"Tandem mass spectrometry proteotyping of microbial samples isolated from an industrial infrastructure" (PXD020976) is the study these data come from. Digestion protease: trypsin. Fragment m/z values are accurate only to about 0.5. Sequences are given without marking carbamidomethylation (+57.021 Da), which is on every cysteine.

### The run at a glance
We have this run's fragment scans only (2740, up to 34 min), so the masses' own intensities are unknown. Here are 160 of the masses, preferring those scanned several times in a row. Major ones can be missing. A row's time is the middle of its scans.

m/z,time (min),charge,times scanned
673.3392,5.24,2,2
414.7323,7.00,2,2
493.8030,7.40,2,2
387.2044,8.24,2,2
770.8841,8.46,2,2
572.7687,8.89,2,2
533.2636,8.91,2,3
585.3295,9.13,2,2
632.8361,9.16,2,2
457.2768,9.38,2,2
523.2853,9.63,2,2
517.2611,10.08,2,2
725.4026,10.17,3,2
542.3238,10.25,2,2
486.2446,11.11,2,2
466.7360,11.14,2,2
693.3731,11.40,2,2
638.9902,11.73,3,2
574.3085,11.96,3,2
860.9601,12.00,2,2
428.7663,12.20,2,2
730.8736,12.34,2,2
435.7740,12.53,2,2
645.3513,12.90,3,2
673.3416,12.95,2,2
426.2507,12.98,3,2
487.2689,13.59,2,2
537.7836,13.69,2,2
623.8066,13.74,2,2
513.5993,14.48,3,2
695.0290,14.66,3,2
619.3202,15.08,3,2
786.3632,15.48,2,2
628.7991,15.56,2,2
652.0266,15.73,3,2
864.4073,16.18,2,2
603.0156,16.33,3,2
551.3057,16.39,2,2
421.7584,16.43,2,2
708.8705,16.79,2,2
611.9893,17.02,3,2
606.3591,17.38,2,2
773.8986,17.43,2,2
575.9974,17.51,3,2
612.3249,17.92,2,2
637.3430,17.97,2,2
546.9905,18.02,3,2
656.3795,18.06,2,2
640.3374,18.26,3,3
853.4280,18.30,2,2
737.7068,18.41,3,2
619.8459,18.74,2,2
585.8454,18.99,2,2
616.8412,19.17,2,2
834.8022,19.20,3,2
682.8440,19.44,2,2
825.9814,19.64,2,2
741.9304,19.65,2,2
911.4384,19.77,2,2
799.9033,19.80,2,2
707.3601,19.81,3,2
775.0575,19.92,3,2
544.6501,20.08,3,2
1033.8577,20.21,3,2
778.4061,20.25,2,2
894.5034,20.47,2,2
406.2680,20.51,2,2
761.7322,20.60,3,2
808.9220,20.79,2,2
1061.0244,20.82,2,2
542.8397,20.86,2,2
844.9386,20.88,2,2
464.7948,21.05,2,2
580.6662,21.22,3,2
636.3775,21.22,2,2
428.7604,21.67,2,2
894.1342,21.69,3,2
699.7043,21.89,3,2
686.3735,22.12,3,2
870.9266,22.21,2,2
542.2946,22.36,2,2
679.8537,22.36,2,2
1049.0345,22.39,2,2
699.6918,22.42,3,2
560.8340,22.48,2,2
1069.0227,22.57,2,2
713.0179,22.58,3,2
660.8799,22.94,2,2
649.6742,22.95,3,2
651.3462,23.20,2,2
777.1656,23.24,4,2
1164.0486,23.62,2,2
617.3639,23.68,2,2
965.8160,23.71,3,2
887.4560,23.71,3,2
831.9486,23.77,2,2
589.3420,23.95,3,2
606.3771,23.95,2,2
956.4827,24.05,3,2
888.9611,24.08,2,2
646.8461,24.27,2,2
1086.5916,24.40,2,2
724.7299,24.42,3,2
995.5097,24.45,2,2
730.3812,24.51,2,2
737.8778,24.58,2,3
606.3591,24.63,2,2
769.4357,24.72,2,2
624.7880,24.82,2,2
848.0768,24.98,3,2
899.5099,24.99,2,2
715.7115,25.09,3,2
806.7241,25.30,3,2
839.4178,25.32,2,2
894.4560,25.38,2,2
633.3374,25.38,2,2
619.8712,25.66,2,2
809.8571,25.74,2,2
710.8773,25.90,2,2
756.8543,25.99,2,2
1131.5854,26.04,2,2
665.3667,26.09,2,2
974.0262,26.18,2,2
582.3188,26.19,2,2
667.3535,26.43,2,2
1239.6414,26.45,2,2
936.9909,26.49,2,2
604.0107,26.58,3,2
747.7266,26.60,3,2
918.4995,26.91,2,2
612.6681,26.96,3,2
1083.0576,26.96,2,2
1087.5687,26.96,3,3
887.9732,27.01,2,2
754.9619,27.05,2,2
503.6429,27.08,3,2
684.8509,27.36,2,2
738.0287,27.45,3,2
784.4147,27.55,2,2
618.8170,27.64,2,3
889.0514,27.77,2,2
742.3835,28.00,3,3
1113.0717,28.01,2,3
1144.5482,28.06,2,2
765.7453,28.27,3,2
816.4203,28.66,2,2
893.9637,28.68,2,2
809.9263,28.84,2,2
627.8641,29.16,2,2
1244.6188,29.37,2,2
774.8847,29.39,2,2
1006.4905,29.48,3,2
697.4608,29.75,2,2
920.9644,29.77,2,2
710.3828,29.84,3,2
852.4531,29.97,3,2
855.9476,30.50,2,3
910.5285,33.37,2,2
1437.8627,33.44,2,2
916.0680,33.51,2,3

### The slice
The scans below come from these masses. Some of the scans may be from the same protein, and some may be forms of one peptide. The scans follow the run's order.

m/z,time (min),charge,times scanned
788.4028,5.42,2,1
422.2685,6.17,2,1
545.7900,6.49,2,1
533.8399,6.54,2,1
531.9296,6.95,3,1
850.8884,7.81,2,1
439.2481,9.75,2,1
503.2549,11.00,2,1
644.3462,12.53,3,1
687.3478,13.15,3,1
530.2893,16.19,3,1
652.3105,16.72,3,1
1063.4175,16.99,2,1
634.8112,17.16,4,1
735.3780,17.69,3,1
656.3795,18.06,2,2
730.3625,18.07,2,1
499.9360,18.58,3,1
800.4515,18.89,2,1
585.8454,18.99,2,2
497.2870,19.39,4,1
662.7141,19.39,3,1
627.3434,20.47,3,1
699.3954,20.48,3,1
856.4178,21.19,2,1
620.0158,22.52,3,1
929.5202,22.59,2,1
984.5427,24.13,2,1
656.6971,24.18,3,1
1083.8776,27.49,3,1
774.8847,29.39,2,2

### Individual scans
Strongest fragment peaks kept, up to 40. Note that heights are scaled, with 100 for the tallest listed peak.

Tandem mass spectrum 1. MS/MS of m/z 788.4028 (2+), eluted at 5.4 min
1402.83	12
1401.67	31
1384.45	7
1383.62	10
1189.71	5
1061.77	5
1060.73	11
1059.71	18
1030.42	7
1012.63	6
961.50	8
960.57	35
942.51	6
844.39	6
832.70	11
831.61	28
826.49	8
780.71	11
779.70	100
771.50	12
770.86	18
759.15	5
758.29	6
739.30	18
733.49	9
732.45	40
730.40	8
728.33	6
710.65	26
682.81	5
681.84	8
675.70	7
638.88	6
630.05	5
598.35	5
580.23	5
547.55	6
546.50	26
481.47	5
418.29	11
What it could be:
1) VGGSSEVEVGEKKDR 99%
Matched peaks:
418.29,y3
546.50,y4
547.55,y4 iso1
598.35,b7-H2O
681.84,y12++
710.65,y13++
728.33,b8-NH3
732.45,y6
733.49,y6 iso1
739.30,y14++
779.70,precursor-H2O++
826.49,b9-H2O
831.61,y7
832.70,y7 iso1
844.39,b9
942.51,y8-H2O
960.57,y8
961.50,y8 iso1
1012.63,b11-H2O
1030.42,b11
1059.71,y9
1060.73,y9 iso1
1383.62,b14-H2O
1384.45,b14-H2O iso1
1401.67,b14
1402.83,b14 iso1

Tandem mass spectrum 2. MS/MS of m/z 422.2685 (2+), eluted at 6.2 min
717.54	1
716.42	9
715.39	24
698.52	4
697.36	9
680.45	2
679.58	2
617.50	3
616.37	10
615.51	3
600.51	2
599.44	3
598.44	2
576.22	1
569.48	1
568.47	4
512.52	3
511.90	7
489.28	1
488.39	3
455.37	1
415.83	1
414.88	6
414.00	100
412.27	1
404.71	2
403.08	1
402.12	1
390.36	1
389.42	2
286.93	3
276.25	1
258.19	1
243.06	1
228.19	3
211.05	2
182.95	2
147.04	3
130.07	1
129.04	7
What it could be:
1) KVQVLEK 95%
Matched peaks:
129.04,y1-H2O
147.04,y1
228.19,b2
389.42,y3
488.39,y4
489.28,y4 iso1
568.47,b5
569.48,b5 iso1
598.44,y5-H2O
599.44,y5-NH3
600.51,y5-NH3 iso1
616.37,y5
617.50,y5 iso1
680.45,b6-NH3
697.36,b6
715.39,y6
716.42,y6 iso1

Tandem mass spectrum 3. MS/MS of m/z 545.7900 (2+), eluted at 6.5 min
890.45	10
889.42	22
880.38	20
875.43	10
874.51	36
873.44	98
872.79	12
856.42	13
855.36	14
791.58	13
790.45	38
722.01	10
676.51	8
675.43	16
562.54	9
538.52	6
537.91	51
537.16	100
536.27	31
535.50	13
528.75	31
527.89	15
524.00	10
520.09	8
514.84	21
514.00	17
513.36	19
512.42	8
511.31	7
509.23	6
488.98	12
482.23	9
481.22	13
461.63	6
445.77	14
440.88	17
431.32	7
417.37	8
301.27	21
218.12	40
What it could be:
1) NSVDITKDAK 99%
Matched peaks:
218.12,y2
301.27,b3
488.98,y9++
511.31,b5-H2O
512.42,b5-NH3
537.16,precursor-H2O++
675.43,y6
676.51,y6 iso1
790.45,y7
791.58,y7 iso1
855.36,b8-H2O
873.44,b8
874.51,b8 iso1
889.42,y8
890.45,y8 iso1

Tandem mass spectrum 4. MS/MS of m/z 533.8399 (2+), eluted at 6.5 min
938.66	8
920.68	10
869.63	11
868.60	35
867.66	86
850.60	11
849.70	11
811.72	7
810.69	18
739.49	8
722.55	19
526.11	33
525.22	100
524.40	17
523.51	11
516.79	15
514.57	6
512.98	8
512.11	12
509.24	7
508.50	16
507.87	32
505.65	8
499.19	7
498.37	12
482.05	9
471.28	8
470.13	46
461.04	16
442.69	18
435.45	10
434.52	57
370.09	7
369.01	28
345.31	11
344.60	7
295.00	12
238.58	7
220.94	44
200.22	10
What it could be:
1) AKGPVRLPTK 85%
Matched peaks:
200.22,b2
345.31,y3
434.52,y8++
461.04,b9++
498.37,y9++
525.22,precursor-H2O++
722.55,b7
810.69,y7
811.72,y7 iso1
849.70,y8-H2O
850.60,y8-NH3
867.66,y8
868.60,y8 iso1
920.68,b9

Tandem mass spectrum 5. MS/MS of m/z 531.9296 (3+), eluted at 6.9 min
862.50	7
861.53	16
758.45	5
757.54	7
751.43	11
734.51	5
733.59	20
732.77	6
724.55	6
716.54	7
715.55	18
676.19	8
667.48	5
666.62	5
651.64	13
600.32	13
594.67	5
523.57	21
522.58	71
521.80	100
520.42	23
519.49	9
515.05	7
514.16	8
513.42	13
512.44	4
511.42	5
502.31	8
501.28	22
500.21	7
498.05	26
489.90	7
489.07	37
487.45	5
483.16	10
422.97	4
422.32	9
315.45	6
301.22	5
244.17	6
What it could be:
1) [+42.0106]-SYNKTDKDVGEAPK 95%
Matched peaks:
244.17,y2
422.32,y8++
489.07,y13+++ or b8-H2O++
498.05,b8++
501.28,y5
502.31,y5 iso1
594.67,y11++
600.32,y6
651.64,y12++
676.19,b12++
715.55,y7 or b13-H2O++
751.43,b6
861.53,b7-H2O
862.50,b7-H2O iso1

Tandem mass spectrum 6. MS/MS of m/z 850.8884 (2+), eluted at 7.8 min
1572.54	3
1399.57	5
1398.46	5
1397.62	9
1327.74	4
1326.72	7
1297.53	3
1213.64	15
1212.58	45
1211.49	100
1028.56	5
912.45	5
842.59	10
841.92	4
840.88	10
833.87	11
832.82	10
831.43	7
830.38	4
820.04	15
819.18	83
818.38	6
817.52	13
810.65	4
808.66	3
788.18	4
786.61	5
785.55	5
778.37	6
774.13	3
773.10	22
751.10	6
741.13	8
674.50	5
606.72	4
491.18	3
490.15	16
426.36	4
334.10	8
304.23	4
What it could be:
1) GVM[+15.9949]ADPTTSEYEKEK 90%
Matched peaks:
304.23,b3
490.15,b5
491.18,b5 iso1
773.10,y13++
842.59,precursor-NH3++
912.45,y7
1211.49,y10
1212.58,y10 iso1
1297.53,b12
1326.72,y11
1327.74,y11 iso1
1397.62,y12
1398.46,y12 iso1

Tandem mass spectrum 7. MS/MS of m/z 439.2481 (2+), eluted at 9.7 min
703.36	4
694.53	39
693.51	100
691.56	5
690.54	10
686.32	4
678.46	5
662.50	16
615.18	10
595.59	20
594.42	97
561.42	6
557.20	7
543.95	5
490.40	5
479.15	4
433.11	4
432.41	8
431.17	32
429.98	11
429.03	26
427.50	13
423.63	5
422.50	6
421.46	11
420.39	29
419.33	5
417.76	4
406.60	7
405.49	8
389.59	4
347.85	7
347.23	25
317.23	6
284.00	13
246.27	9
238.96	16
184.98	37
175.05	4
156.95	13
What it could be:
1) ALVYNAAR 99%
Matched peaks:
246.27,y2
317.23,y3
347.23,y6++
419.33,a4
561.42,b5
594.42,y5
595.59,y5 iso1
693.51,y6
694.53,y6 iso1
703.36,b7

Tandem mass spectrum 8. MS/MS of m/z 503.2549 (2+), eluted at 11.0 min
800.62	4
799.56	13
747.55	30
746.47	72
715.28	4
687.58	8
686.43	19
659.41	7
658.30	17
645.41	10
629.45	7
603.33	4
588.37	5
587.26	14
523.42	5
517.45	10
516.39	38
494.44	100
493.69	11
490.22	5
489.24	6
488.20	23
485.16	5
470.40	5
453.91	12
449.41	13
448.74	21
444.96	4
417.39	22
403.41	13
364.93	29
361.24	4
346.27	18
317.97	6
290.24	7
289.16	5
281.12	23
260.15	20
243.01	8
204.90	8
What it could be:
1) VCTEIIDR 99%
Matched peaks:
260.15,b2
290.24,y2
361.24,b3
364.93,y6-H2O++
403.41,y3
453.91,y7++
490.22,b4
494.44,precursor-H2O++
516.39,y4
517.45,y4 iso1
603.33,b5
645.41,y5
746.47,y6
747.55,y6 iso1

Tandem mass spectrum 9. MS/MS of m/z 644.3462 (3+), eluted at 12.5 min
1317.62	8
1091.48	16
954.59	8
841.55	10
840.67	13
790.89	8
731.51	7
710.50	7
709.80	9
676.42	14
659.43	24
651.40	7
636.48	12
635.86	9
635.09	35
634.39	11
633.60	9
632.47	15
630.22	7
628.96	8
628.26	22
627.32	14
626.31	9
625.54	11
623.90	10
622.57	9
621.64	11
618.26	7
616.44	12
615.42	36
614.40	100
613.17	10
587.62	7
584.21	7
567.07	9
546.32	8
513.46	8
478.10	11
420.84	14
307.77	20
What it could be: unassigned

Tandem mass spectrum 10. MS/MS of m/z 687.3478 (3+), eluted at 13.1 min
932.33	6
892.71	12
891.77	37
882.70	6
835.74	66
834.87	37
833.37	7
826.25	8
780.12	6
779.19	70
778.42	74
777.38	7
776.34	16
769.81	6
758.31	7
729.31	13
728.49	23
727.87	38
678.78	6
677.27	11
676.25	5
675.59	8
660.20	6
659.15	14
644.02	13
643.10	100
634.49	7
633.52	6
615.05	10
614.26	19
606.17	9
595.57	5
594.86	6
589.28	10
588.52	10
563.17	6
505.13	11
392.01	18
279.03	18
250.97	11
What it could be:
1) DYLLTAVGNPDGDDKPNKK 99%
Matched peaks:
250.97,a2
279.03,b2
392.01,b3
505.13,b4
606.17,b5
614.26,y5
643.10,y12++
659.15,b6-H2O
660.20,b6-H2O iso1
677.27,b6
727.87,y14++
729.31,y6
758.31,b7-H2O
776.34,b7
777.38,b7 iso1
778.42,y15++
833.37,b8
834.87,y16++
891.77,y17++

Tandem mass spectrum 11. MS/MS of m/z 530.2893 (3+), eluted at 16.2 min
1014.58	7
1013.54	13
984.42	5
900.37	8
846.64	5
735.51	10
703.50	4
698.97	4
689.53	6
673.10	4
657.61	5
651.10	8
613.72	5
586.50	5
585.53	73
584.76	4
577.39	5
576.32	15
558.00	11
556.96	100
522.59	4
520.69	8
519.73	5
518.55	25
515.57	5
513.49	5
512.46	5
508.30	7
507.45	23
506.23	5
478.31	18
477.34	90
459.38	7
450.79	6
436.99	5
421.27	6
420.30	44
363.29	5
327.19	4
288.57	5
What it could be:
1) KSEIDDIVLVGGSTR 99%
Matched peaks:
327.19,b3-H2O
363.29,y3
420.30,y4
421.27,y4 iso1
450.79,b8++
477.34,y5
478.31,y5 iso1
507.45,b9++
556.96,b10++
576.32,y6
577.39,y6 iso1
585.53,b11++
657.61,b13++
689.53,y7
900.37,b8
1013.54,b9
1014.58,b9 iso1

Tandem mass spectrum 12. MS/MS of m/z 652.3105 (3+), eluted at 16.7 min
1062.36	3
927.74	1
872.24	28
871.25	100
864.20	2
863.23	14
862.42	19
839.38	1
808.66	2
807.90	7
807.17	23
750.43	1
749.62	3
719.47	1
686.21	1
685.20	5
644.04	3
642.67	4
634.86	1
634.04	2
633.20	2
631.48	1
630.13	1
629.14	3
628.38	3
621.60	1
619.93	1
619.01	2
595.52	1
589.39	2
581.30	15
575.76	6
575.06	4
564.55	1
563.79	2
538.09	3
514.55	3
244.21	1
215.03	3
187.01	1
What it could be:
1) TLQDELEVTEGM[+15.9949]RFDR 99%
Matched peaks:
215.03,b2
514.55,y8++
563.79,y9++
581.30,y14+++
628.38,y10++
685.20,y11++
749.62,y12++
807.17,y13++
871.25,y14++

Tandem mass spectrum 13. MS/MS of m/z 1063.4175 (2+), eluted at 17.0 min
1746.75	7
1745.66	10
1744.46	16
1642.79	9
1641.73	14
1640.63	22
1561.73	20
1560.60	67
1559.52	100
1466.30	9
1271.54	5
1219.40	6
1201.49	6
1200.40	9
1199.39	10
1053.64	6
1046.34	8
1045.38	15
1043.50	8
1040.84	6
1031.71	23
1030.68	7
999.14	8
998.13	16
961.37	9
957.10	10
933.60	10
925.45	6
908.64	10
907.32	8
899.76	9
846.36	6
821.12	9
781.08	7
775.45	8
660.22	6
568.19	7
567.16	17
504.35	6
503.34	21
What it could be:
1) M[+15.9949]YAGGAPGGEEEEGDFHDEL 90%
Matched peaks:
567.16,b6
568.19,b6 iso1
660.22,y5
775.45,y6
907.32,b10
908.64,y18++
933.60,b18++
961.37,y8
998.13,b19++
1219.40,y10
1466.30,b15
1559.52,y14
1560.60,y14 iso1
1744.46,y17

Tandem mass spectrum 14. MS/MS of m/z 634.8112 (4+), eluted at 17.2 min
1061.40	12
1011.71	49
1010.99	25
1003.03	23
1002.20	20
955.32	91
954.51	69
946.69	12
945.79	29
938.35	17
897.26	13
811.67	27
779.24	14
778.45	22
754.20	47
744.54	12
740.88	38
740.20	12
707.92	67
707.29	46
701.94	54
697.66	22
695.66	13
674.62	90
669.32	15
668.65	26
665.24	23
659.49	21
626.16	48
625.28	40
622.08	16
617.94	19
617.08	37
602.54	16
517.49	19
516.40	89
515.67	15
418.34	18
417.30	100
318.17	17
What it could be: none found

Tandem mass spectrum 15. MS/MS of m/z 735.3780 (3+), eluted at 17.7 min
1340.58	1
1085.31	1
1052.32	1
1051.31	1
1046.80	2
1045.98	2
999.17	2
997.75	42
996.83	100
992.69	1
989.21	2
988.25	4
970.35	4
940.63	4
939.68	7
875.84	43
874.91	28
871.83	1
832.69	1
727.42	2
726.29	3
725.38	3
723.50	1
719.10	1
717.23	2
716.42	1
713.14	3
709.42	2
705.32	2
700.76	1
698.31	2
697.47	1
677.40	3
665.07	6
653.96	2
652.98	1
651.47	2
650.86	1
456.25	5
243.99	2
What it could be:
1) IVNEPTAAAIAYGLDKTDGER 90%
Matched peaks:
456.25,b4
705.32,y6
725.38,b7
874.91,y17++
939.68,y18++
996.83,y19++
1045.98,y20++

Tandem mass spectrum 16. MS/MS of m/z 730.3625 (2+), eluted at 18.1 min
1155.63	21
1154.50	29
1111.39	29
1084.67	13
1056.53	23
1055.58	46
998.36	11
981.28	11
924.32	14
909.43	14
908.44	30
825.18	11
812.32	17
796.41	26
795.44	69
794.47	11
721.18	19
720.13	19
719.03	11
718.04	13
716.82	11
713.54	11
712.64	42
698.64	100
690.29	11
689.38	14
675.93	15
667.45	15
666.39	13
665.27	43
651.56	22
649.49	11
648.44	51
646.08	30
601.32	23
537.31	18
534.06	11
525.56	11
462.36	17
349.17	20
What it could be:
1) TGM[+15.9949]VM[+15.9949]IFGEITTK 99%
Matched peaks:
349.17,y3
462.36,y4
534.06,b5-H2O
648.44,y6
649.49,y6 iso1
651.56,y11++
665.27,b6
666.39,b6 iso1
721.18,precursor-H2O++
794.47,b7-H2O
795.44,y7
796.41,y7 iso1
812.32,b7
908.44,y8
909.43,y8 iso1
998.36,b9
1055.58,y9
1056.53,y9 iso1
1111.39,b10
1154.50,y10
1155.63,y10 iso1

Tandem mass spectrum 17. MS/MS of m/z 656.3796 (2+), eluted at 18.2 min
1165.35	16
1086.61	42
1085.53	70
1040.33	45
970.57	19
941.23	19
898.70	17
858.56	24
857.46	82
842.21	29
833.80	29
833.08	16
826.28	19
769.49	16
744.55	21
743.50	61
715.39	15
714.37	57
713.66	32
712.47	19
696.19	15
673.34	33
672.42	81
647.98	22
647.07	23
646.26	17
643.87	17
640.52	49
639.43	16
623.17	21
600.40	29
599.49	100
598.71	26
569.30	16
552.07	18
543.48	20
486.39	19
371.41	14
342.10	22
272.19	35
What it could be:
1) LIDLNAPTEVVK 99%
Matched peaks:
342.10,b3
543.48,y10++
569.30,b5
640.52,b6
672.42,y6
673.34,y6 iso1
743.50,y7
744.55,y7 iso1
857.46,y8
858.56,y8 iso1
970.57,y9
1085.53,y10
1086.61,y10 iso1

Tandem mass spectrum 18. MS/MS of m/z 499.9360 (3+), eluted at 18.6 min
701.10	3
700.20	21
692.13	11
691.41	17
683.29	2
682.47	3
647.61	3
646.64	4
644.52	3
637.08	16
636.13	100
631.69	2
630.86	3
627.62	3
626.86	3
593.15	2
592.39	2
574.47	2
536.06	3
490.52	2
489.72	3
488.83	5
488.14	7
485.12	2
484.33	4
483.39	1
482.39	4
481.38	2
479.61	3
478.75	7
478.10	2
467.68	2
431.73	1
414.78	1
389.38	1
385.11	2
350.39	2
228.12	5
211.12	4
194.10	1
What it could be:
1) VQSLIEEYFGGKK 99%
Matched peaks:
211.12,b2-NH3
228.12,b2
350.39,y6++
592.39,y10++
636.13,y11++
700.20,y12++

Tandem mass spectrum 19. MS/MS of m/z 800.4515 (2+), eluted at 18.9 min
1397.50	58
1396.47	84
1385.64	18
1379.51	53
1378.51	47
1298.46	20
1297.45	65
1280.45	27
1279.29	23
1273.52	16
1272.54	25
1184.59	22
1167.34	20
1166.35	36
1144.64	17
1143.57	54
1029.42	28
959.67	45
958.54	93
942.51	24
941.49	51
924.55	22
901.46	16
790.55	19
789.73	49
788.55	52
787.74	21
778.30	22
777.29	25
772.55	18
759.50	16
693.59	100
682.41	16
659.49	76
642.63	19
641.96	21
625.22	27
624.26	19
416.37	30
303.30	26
What it could be:
1) TIIENAGLEGSVIVGK 99%
Matched peaks:
303.30,y3
416.37,y4
624.26,b6-H2O
625.22,b6-NH3
659.49,y7
682.41,b7-NH3
693.59,y14++
788.55,y8
901.46,y9
924.55,b9-NH3
941.49,b9
942.51,b9 iso1
958.54,y10
959.67,y10 iso1
1029.42,y11
1143.57,y12
1144.64,y12 iso1
1184.59,b12
1272.54,y13
1273.52,y13 iso1
1297.45,b13
1298.46,b13 iso1
1385.64,y14

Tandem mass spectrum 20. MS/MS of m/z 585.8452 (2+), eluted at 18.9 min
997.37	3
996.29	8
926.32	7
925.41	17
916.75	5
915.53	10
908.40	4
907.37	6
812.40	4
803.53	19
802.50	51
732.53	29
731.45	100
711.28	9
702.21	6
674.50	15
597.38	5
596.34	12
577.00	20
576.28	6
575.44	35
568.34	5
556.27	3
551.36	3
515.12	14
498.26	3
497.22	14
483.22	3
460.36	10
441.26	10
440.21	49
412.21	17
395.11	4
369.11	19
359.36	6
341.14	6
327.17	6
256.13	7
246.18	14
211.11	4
What it could be:
1) AALSIEQVLAR 45%
2) AALISEQVLAR 20%
These differ by one swap of neighbours.
Matched peaks for the leading candidate:
246.18,y2
256.13,b3
341.14,y3-H2O
359.36,y3
440.21,y4-H2O
515.12,y9++
577.00,precursor-H2O++
812.40,b8
907.37,b9-H2O
915.53,y8
925.41,b9
926.32,b9 iso1

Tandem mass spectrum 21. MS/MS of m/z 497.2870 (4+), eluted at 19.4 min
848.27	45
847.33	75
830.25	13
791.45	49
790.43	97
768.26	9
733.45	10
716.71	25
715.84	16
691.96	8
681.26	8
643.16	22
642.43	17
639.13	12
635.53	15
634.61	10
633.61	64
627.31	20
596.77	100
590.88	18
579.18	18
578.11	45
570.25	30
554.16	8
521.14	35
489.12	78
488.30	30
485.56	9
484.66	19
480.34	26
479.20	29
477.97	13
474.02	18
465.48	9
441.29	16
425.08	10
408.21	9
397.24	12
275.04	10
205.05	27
What it could be:
1) AQKVEFENPLILLSEKK 99%
Matched peaks:
275.04,y2
474.02,b8++
521.14,y9++
578.11,y10++
596.77,y15+++
635.53,b11++
642.43,y11++
691.96,b12++
715.84,y12++
830.25,y14++

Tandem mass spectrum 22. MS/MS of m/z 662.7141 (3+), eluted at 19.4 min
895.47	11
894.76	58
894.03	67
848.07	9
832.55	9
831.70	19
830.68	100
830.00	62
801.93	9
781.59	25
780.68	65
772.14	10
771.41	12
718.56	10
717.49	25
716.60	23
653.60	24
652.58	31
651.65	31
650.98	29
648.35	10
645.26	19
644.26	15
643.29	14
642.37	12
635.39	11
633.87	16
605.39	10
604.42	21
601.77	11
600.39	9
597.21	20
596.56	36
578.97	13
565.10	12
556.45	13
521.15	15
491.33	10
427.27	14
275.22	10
Same neutral mass as scan 21, in a different charge state and at about the same time. Shared peaks include that scan's b11++, y2, y9++, y11++, y14++ and y15+++.
What it could be:
1) AQKVEFENPLILLSEKK 99%
Matched peaks:
275.22,y2
427.27,b4
491.33,y4
521.15,y9++
556.45,b5
578.97,b10++
596.56,y15+++
604.42,y5
605.39,y5 iso1
635.39,b11++
642.37,y11++
717.49,y6
718.56,y6 iso1
780.68,y13++
830.00,y14++
830.68,y7
831.70,y7 iso1
894.03,y15++

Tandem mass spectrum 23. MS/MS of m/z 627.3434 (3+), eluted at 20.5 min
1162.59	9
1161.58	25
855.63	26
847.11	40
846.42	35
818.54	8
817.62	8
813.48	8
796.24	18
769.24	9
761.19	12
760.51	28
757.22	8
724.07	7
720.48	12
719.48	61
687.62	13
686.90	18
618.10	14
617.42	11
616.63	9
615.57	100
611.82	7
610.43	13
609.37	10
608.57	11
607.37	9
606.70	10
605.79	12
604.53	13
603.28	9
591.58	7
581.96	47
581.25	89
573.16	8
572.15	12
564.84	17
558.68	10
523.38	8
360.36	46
What it could be:
1) GITAFIVDKDTPGFSIAK 75%
Matched peaks:
360.36,y7++
523.38,y10-H2O++
581.25,b11++
603.28,b6
608.57,y17+++
686.90,y13-H2O++
719.48,y7
720.48,y7 iso1
760.51,y14-H2O++
769.24,y14++
817.62,b8
846.42,y16-H2O++
855.63,y16++
1161.58,b11
1162.59,b11 iso1

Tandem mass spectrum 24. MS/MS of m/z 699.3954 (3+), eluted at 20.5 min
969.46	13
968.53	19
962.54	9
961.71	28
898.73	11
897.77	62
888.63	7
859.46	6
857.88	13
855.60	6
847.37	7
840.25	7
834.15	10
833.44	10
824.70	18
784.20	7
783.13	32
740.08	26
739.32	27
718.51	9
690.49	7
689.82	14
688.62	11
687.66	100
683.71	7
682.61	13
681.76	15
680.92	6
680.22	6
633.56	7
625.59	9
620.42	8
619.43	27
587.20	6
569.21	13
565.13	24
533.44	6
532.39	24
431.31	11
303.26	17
What it could be:
1) KISAVQDIIPALEVSTQQR 99%
Matched peaks:
303.26,y2
431.31,y3
532.39,y4
565.13,y10++
569.21,b11++
619.43,y5
620.42,y5 iso1
625.59,b12++
680.92,b13-H2O++
718.51,y6
783.13,b15++
824.70,b16-H2O++
833.44,b16++
840.25,y15-H2O++
847.37,y7
855.60,b8
888.63,b17-H2O++
897.77,b17++
961.71,b18++
968.53,b9
969.46,b9 iso1

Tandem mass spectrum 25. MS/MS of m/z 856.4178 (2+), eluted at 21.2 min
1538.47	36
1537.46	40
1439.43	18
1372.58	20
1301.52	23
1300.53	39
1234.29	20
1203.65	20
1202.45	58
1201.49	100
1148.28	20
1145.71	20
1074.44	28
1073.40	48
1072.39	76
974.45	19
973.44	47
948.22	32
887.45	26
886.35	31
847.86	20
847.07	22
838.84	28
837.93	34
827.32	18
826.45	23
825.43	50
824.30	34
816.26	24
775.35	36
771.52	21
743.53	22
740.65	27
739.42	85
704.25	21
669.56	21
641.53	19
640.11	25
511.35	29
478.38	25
What it could be: unidentified

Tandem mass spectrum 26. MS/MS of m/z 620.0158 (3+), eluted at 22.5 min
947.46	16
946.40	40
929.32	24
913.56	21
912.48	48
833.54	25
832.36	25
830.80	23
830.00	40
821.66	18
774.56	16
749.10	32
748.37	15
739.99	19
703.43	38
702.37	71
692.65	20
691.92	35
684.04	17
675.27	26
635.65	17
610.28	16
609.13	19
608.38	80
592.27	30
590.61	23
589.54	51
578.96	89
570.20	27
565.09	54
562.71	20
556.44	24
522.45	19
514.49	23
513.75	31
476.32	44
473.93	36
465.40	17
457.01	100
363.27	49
Against scan 21, this peptide measures about 128.09 Da lighter. Recurring here: that scan's b8++, b11++ and b12++. Moved by the same mass, divided by the ion's charge: scan 21's y9++ to 457.01 (y8++ here).
What it could be:
1) AQKVEFENPLILLSEK 99%
Matched peaks:
363.27,y3
457.01,y8++
473.93,b8++
476.32,y4
522.45,b9++
556.44,b5
589.54,y5
590.61,y5 iso1
635.65,b11++
691.92,b12++
702.37,y6
748.37,b13++
830.00,y14++
832.36,b7
912.48,y8
913.56,y8 iso1
946.40,b8
947.46,b8 iso1

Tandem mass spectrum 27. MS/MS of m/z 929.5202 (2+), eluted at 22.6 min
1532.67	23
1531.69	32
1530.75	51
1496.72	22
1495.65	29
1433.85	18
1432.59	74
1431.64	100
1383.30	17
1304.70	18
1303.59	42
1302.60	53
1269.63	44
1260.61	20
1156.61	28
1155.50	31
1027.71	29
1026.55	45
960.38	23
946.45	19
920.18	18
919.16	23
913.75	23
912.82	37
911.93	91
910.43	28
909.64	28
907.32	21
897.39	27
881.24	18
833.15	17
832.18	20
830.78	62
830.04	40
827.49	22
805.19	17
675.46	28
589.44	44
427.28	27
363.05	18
Same neutral mass as scan 26, in a different charge state and at about the same time. Recurring here: scan 26's b7, b8, y3, y5 and y14++.
What it could be:
1) AQKVEFENPLILLSEK 99%
Matched peaks:
363.05,y3
427.28,b4
589.44,y5
675.46,a6
830.04,y14++
832.18,b7
946.45,b8
1026.55,y9
1027.71,y9 iso1
1155.50,y10
1269.63,b11
1302.60,y11
1303.59,y11 iso1
1431.64,y12
1432.59,y12 iso1
1495.65,b13
1496.72,b13 iso1
1530.75,y13
1531.69,y13 iso1

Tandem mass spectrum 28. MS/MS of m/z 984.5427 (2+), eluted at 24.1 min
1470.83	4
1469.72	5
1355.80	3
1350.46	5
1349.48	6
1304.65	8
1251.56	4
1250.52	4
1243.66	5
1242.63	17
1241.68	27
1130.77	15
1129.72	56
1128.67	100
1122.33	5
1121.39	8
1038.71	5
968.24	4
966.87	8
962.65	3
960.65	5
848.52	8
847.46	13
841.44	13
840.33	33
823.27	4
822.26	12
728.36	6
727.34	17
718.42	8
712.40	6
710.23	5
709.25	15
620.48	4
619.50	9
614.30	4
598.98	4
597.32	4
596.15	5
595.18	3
Against scan 24, this peptide measures about 128.09 Da lighter. Recurring here: scan 24's y5, y6 and y7. Moved by the same mass: scan 24's b8 to 727.34 (b7 here), b9 to 840.33 (b8 here).
What it could be:
1) ISAVQDIIPALEVSTQQR 99%
Matched peaks:
596.15,b6-H2O
614.30,b6
619.50,y5
620.48,y5 iso1
709.25,b7-H2O
718.42,y6
727.34,b7
728.36,b7 iso1
822.26,b8-H2O
823.27,b8-H2O iso1
840.33,b8
841.44,b8 iso1
847.46,y7
848.52,y7 iso1
960.65,y8
1128.67,y10
1129.72,y10 iso1
1241.68,y11
1242.63,y11 iso1
1250.52,b12
1469.72,y13
1470.83,y13 iso1

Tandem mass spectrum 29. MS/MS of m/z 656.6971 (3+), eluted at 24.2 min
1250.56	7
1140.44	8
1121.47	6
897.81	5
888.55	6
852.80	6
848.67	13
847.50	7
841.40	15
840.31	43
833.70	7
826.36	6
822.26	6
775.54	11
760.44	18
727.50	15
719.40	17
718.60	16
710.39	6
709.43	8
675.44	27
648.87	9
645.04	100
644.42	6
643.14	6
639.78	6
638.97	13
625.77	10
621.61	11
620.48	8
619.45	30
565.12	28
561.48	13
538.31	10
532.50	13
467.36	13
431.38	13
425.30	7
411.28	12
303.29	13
Same neutral mass as scan 28, at another charge and at about the same time. Shared peaks include scan 28's b7, y5, y6 and y7.
What it could be:
1) ISAVQDIIPALEVSTQQR 99%
Matched peaks:
303.29,y2
431.38,y3
532.50,y4
561.48,b11++
565.12,y10++
619.45,y5
620.48,y5 iso1
621.61,y11++
675.44,b13++
709.43,b7-H2O
718.60,y6
719.40,b14++
727.50,b7
760.44,b15-H2O++
833.70,b16++
840.31,y15-H2O++
847.50,y7
888.55,b17-H2O++
897.81,b17++

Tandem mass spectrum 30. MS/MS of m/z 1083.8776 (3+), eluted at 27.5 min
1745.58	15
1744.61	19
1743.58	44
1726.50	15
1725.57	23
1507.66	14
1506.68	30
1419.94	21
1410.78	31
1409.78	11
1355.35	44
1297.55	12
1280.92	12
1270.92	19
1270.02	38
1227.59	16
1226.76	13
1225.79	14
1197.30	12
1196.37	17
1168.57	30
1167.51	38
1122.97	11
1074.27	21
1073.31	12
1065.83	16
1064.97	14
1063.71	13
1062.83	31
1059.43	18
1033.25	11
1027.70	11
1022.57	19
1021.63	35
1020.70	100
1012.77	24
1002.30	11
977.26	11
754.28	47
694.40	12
What it could be:
1) LGAGDQGIM[+15.9949]FGYATDETPELFPLTLQLAHK 90%
Matched peaks:
754.28,y13++
977.26,y17++
1012.77,y18++
1020.70,y9
1021.63,y9 iso1
1122.97,y20++
1167.51,y10
1168.57,y10 iso1
1196.37,y21++
1270.02,y22++
1297.55,b13
1409.78,y12
1506.68,y13
1507.66,y13 iso1
1725.57,b17-H2O
1726.50,b17-H2O iso1
1743.58,b17
1744.61,b17 iso1

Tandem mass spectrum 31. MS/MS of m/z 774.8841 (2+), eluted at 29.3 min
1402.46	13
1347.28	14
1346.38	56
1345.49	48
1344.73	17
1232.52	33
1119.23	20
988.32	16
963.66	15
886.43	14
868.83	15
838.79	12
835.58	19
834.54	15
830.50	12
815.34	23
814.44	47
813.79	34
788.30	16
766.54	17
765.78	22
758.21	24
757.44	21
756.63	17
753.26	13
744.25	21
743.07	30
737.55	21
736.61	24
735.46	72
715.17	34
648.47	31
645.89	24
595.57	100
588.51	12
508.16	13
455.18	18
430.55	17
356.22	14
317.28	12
What it could be:
1) [-17.0265]-QFTPEEVSAM[+15.9949]ILGK 99%
Matched peaks:
317.28,y3
430.55,y4
595.57,y11++
645.89,y12++
648.47,y6
715.17,b6
735.46,y7
736.61,y7 iso1
765.78,precursor-H2O++
814.44,b7
815.34,b7 iso1
834.54,y8
963.66,y9
1119.23,b10
1232.52,b11
1345.49,b12
1402.46,b13

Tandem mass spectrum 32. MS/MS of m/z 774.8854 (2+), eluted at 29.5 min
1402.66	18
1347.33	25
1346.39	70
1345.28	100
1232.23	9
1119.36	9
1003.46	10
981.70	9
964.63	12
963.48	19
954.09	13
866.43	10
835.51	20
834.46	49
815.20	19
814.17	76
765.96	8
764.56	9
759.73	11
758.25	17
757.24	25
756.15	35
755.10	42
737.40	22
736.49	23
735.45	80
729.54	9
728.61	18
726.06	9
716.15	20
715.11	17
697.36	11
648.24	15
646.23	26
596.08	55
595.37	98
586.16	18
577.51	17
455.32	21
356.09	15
Same precursor as scan 31 and at about the same time. The peaks in common include that scan's b7, b10, b13, y6, y7, y8, y9 and y11++.
What it could be:
1) [-17.0265]-QFTPEEVSAM[+15.9949]ILGK 99%
Matched peaks:
577.51,y5
586.16,b5
595.37,y11++
648.24,y6
697.36,b6-H2O
715.11,b6
735.45,y7
736.49,y7 iso1
765.96,precursor-H2O++
814.17,b7
815.20,b7 iso1
834.46,y8
835.51,y8 iso1
963.48,y9
964.63,y9 iso1
1119.36,b10
1402.66,b13

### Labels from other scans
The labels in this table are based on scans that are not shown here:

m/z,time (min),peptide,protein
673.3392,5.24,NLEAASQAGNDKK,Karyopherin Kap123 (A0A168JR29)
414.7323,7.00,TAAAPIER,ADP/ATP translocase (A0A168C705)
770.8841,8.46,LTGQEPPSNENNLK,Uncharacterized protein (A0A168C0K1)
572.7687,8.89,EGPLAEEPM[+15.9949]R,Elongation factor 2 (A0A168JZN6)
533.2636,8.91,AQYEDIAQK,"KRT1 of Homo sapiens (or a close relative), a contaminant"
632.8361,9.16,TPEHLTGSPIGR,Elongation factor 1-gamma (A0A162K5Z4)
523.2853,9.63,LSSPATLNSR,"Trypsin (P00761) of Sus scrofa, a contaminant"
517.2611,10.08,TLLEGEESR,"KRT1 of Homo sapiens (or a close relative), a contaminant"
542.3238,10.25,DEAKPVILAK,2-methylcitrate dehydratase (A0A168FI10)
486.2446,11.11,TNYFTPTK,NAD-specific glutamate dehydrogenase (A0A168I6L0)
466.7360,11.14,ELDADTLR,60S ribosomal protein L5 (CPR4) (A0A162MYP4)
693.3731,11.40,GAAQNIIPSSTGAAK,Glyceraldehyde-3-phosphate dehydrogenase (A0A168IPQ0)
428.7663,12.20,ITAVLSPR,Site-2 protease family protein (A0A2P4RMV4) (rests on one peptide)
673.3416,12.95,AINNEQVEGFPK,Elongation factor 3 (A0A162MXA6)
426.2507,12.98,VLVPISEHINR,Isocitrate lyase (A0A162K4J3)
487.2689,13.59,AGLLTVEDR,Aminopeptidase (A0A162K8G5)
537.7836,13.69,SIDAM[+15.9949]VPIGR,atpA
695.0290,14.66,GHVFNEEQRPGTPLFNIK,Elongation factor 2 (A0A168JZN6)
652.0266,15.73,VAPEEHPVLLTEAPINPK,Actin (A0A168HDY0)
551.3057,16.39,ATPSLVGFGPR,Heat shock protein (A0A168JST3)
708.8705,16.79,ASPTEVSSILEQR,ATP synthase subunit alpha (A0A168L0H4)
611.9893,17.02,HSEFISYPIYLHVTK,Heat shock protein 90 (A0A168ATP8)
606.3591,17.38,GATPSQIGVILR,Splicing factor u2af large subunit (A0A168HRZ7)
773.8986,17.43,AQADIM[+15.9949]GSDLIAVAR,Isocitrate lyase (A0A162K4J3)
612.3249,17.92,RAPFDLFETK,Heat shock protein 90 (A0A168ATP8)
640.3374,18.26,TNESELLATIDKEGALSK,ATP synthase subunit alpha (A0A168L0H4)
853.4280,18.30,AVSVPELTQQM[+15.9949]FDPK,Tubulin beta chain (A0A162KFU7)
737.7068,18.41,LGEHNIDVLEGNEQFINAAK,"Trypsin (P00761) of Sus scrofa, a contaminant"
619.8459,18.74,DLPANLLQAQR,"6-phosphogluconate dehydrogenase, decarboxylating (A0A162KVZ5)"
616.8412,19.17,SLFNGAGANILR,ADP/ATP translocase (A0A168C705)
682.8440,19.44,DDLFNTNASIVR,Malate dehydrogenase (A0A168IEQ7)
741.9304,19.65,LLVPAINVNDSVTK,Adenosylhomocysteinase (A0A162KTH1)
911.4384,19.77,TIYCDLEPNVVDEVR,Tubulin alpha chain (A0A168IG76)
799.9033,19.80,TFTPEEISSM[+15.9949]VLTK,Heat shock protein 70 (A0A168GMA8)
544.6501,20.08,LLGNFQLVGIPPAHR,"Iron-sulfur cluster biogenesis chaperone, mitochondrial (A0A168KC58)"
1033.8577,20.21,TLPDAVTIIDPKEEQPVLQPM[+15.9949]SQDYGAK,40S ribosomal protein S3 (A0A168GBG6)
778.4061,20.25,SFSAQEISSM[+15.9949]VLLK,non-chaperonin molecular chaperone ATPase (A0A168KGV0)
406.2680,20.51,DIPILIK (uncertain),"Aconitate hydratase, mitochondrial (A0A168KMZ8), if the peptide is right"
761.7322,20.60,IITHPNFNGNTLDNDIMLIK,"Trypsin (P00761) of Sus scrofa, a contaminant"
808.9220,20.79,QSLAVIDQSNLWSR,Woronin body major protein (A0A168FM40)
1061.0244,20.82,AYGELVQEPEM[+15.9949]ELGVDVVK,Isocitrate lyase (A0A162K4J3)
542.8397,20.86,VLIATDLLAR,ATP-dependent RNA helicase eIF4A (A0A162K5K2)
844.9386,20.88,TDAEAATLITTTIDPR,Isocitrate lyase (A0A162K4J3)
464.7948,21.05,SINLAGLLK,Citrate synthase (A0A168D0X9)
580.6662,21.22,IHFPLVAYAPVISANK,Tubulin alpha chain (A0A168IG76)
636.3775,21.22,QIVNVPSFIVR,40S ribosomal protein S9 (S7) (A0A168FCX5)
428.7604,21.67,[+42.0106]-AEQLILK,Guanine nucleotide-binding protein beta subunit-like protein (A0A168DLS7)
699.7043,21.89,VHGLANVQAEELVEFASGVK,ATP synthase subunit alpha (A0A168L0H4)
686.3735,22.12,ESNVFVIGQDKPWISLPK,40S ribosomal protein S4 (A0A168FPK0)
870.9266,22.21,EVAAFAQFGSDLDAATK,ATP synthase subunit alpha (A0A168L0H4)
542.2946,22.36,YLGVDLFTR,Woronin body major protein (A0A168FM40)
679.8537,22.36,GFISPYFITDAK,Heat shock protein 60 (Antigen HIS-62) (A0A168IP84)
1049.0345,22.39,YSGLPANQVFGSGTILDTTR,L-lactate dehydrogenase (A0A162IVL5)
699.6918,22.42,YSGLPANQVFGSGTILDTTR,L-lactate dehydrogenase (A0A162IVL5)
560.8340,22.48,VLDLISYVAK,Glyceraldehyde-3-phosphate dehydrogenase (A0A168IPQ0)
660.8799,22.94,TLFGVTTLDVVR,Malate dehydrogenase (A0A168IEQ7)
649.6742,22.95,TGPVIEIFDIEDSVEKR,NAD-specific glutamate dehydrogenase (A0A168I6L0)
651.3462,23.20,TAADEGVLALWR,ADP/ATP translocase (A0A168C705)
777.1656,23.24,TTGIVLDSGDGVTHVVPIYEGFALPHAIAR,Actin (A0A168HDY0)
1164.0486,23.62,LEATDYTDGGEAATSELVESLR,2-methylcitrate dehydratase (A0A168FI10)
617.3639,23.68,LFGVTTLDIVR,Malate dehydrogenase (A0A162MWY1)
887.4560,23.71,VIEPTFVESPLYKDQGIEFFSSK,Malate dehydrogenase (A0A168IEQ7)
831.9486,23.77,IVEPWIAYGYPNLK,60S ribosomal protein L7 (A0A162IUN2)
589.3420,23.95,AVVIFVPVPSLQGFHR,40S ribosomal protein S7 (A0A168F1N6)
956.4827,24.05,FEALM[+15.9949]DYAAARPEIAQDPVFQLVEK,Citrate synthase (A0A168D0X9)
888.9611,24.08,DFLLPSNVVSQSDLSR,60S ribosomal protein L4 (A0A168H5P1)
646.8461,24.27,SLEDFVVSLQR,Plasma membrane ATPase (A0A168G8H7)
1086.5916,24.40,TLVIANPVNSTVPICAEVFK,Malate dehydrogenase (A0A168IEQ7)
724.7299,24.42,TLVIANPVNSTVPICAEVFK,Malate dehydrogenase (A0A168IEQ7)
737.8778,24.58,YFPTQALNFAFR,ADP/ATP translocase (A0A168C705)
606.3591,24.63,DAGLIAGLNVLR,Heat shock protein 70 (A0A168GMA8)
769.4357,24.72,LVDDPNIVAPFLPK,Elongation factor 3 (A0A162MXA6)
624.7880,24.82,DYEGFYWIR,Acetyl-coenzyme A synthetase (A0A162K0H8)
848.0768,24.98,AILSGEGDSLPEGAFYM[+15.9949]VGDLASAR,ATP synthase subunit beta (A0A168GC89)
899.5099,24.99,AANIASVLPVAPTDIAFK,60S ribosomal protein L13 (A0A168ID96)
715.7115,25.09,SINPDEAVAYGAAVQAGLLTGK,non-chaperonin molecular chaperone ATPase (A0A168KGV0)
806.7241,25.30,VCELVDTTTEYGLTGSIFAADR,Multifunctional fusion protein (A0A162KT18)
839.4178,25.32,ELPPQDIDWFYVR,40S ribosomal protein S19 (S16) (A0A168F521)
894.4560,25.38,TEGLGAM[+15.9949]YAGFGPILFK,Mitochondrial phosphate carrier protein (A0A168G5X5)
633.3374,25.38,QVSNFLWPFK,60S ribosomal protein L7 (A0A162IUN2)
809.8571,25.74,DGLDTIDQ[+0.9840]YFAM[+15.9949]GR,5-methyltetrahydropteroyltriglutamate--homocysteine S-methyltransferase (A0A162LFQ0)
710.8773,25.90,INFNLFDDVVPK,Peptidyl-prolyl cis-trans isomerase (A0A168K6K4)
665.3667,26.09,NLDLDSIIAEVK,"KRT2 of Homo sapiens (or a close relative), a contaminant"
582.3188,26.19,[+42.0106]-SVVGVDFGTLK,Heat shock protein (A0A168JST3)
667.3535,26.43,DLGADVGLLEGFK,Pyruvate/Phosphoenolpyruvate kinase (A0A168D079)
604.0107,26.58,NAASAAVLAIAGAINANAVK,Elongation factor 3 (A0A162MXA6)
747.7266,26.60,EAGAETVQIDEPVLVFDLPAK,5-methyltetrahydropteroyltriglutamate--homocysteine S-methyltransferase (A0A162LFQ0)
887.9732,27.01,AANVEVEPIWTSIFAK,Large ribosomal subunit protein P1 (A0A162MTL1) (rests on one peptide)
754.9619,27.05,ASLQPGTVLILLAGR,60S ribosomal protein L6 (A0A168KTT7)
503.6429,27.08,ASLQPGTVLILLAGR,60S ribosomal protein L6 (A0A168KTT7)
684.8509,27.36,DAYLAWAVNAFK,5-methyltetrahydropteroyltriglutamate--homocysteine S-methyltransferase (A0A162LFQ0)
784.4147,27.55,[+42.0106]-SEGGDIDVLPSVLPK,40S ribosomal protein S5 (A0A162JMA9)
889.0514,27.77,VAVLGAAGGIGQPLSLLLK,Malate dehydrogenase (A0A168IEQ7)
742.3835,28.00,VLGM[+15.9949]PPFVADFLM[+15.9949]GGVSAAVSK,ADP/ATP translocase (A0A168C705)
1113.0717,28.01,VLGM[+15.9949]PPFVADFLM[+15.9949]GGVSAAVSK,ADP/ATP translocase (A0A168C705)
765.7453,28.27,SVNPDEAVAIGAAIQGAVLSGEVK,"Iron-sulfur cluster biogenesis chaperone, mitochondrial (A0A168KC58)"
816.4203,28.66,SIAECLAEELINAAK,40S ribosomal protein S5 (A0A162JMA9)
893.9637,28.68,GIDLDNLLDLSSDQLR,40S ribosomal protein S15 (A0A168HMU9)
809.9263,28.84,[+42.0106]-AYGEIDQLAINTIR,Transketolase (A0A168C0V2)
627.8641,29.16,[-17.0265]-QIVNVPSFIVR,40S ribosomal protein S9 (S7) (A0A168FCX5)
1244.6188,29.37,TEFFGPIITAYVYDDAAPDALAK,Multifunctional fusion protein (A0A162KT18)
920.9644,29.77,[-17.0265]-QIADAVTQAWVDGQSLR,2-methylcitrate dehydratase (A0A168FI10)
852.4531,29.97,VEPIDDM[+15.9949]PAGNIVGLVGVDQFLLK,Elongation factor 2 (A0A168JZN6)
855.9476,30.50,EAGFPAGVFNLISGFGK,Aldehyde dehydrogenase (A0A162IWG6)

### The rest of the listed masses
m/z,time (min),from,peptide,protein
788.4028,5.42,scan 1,VGGSSEVEVGEKKDR,Heat shock protein 60 (Antigen HIS-62) (A0A168IP84)
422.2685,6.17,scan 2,KVQVLEK,40S ribosomal protein S20 (A0A162KPN6)
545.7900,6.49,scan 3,NSVDITKDAK,Endoplasmic reticulum chaperone BiP (A0A168IAC2)
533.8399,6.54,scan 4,AKGPVRLPTK,40S ribosomal protein S20 (A0A162KPN6)
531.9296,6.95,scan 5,[+42.0106]-SYNKTDKDVGEAPK,40S ribosomal protein S20 (A0A162KPN6)
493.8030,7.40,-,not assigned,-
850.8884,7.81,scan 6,GVM[+15.9949]ADPTTSEYEKEK,Heat shock protein 60 (Antigen HIS-62) (A0A168IP84)
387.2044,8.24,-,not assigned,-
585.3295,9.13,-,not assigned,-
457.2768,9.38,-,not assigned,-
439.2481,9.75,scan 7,ALVYNAAR,"Short/branched chain specific acyl-CoA dehydrogenase, mitochondrial (A0A168J8G1)"
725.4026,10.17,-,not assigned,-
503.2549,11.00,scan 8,VCTEIIDR,40S ribosomal protein S20 (A0A162KPN6)
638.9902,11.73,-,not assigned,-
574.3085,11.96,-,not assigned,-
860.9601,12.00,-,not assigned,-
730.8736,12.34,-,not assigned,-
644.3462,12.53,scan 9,not assigned,-
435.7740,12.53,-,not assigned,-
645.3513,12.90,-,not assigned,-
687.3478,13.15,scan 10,DYLLTAVGNPDGDDKPNKK,Fructose-bisphosphate aldolase (A0A168DML2)
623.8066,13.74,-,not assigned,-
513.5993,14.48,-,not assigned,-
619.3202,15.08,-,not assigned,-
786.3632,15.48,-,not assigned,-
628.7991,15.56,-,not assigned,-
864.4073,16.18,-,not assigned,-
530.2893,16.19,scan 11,KSEIDDIVLVGGSTR,Endoplasmic reticulum chaperone BiP (A0A168IAC2)
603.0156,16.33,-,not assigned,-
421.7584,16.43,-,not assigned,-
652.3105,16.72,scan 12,TLQDELEVTEGM[+15.9949]RFDR,Heat shock protein 60 (Antigen HIS-62) (A0A168IP84)
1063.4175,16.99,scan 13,M[+15.9949]YAGGAPGGEEEEGDFHDEL,Endoplasmic reticulum chaperone BiP (A0A168IAC2)
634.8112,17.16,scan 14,not assigned,-
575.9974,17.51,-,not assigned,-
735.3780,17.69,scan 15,IVNEPTAAAIAYGLDKTDGER,Endoplasmic reticulum chaperone BiP (A0A168IAC2)
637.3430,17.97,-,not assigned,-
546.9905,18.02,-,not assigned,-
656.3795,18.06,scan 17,LIDLNAPTEVVK,40S ribosomal protein S20 (A0A162KPN6)
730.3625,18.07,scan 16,TGM[+15.9949]VM[+15.9949]IFGEITTK,S-adenosylmethionine synthase (A0A168HQH9)
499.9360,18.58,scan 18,VQSLIEEYFGGKK,Endoplasmic reticulum chaperone BiP (A0A168IAC2)
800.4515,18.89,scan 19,TIIENAGLEGSVIVGK,Heat shock protein 60 (Antigen HIS-62) (A0A168IP84)
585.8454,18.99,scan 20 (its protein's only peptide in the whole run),AALSIEQVLAR (only a guess),"histidine kinase (A0AA86JHZ3), if the peptide is right (rests on one peptide)"
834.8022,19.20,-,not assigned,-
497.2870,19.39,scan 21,AQKVEFENPLILLSEKK,Heat shock protein 60 (Antigen HIS-62) (A0A168IP84)
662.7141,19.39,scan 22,AQKVEFENPLILLSEKK,Heat shock protein 60 (Antigen HIS-62) (A0A168IP84)
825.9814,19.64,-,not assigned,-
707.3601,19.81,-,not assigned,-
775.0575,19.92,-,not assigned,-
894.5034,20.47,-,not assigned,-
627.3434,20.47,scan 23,GITAFIVDKDTPGFSIAK (uncertain),"Short/branched chain specific acyl-CoA dehydrogenase, mitochondrial (A0A168J8G1), if the peptide is right"
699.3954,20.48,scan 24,KISAVQDIIPALEVSTQQR,Heat shock protein 60 (Antigen HIS-62) (A0A168IP84)
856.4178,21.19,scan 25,not assigned,-
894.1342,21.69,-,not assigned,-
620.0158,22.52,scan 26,AQKVEFENPLILLSEK,Heat shock protein 60 (Antigen HIS-62) (A0A168IP84)
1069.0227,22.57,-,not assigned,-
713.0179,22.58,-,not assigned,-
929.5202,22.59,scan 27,AQKVEFENPLILLSEK,Heat shock protein 60 (Antigen HIS-62) (A0A168IP84)
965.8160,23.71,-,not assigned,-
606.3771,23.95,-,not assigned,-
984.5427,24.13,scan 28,ISAVQDIIPALEVSTQQR,Heat shock protein 60 (Antigen HIS-62) (A0A168IP84)
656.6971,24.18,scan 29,ISAVQDIIPALEVSTQQR,Heat shock protein 60 (Antigen HIS-62) (A0A168IP84)
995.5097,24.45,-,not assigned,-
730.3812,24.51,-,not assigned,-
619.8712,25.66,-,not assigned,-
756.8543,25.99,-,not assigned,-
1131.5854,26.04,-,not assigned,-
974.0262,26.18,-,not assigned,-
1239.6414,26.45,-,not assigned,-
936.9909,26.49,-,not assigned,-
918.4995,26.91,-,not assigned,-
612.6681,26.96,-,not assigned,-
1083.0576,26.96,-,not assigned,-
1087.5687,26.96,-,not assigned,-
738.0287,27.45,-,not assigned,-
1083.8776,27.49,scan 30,LGAGDQGIM[+15.9949]FGYATDETPELFPLTLQLAHK,S-adenosylmethionine synthase (A0A168HQH9)
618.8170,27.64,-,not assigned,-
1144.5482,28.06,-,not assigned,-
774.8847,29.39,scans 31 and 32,[-17.0265]-QFTPEEVSAM[+15.9949]ILGK,Endoplasmic reticulum chaperone BiP (A0A168IAC2)
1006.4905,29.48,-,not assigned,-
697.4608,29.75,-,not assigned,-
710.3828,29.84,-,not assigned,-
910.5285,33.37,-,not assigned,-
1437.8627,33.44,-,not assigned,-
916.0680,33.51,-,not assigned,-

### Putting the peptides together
- Scans 1, 6, 12, 19, 21, 22, 24, 26, 27, 28 and 29: 8 peptides of Heat shock protein 60 (Antigen HIS-62) (LEL_02985, A0A168IP84, Akanthomyces lecanii). These scans cover residues 214-229, 242-276, 383-397, 414-428 and 487-502 of its 589 residues.
- Scans 2, 4, 5, 8 and 17: 5 peptides of 40S ribosomal protein S20 (LEL_01761, A0A162KPN6, Akanthomyces lecanii). These scans cover residues 2-15, 27-41, 49-58 and 87-98 of its 116 residues.
- Scans 3, 11, 13, 15, 18, 31 and 32: 6 peptides of Endoplasmic reticulum chaperone BiP (LEL_02475, A0A168IAC2, Akanthomyces lecanii). These scans cover residues 151-164, 210-230, 286-295, 365-379, 383-395 and 647-666 of its 666 residues.
- Scans 16 and 30: 2 peptides of S-adenosylmethionine synthase (LEL_04922, A0A168HQH9, Akanthomyces lecanii). These scans cover residues 62-74 and 130-159 of its 396 residues.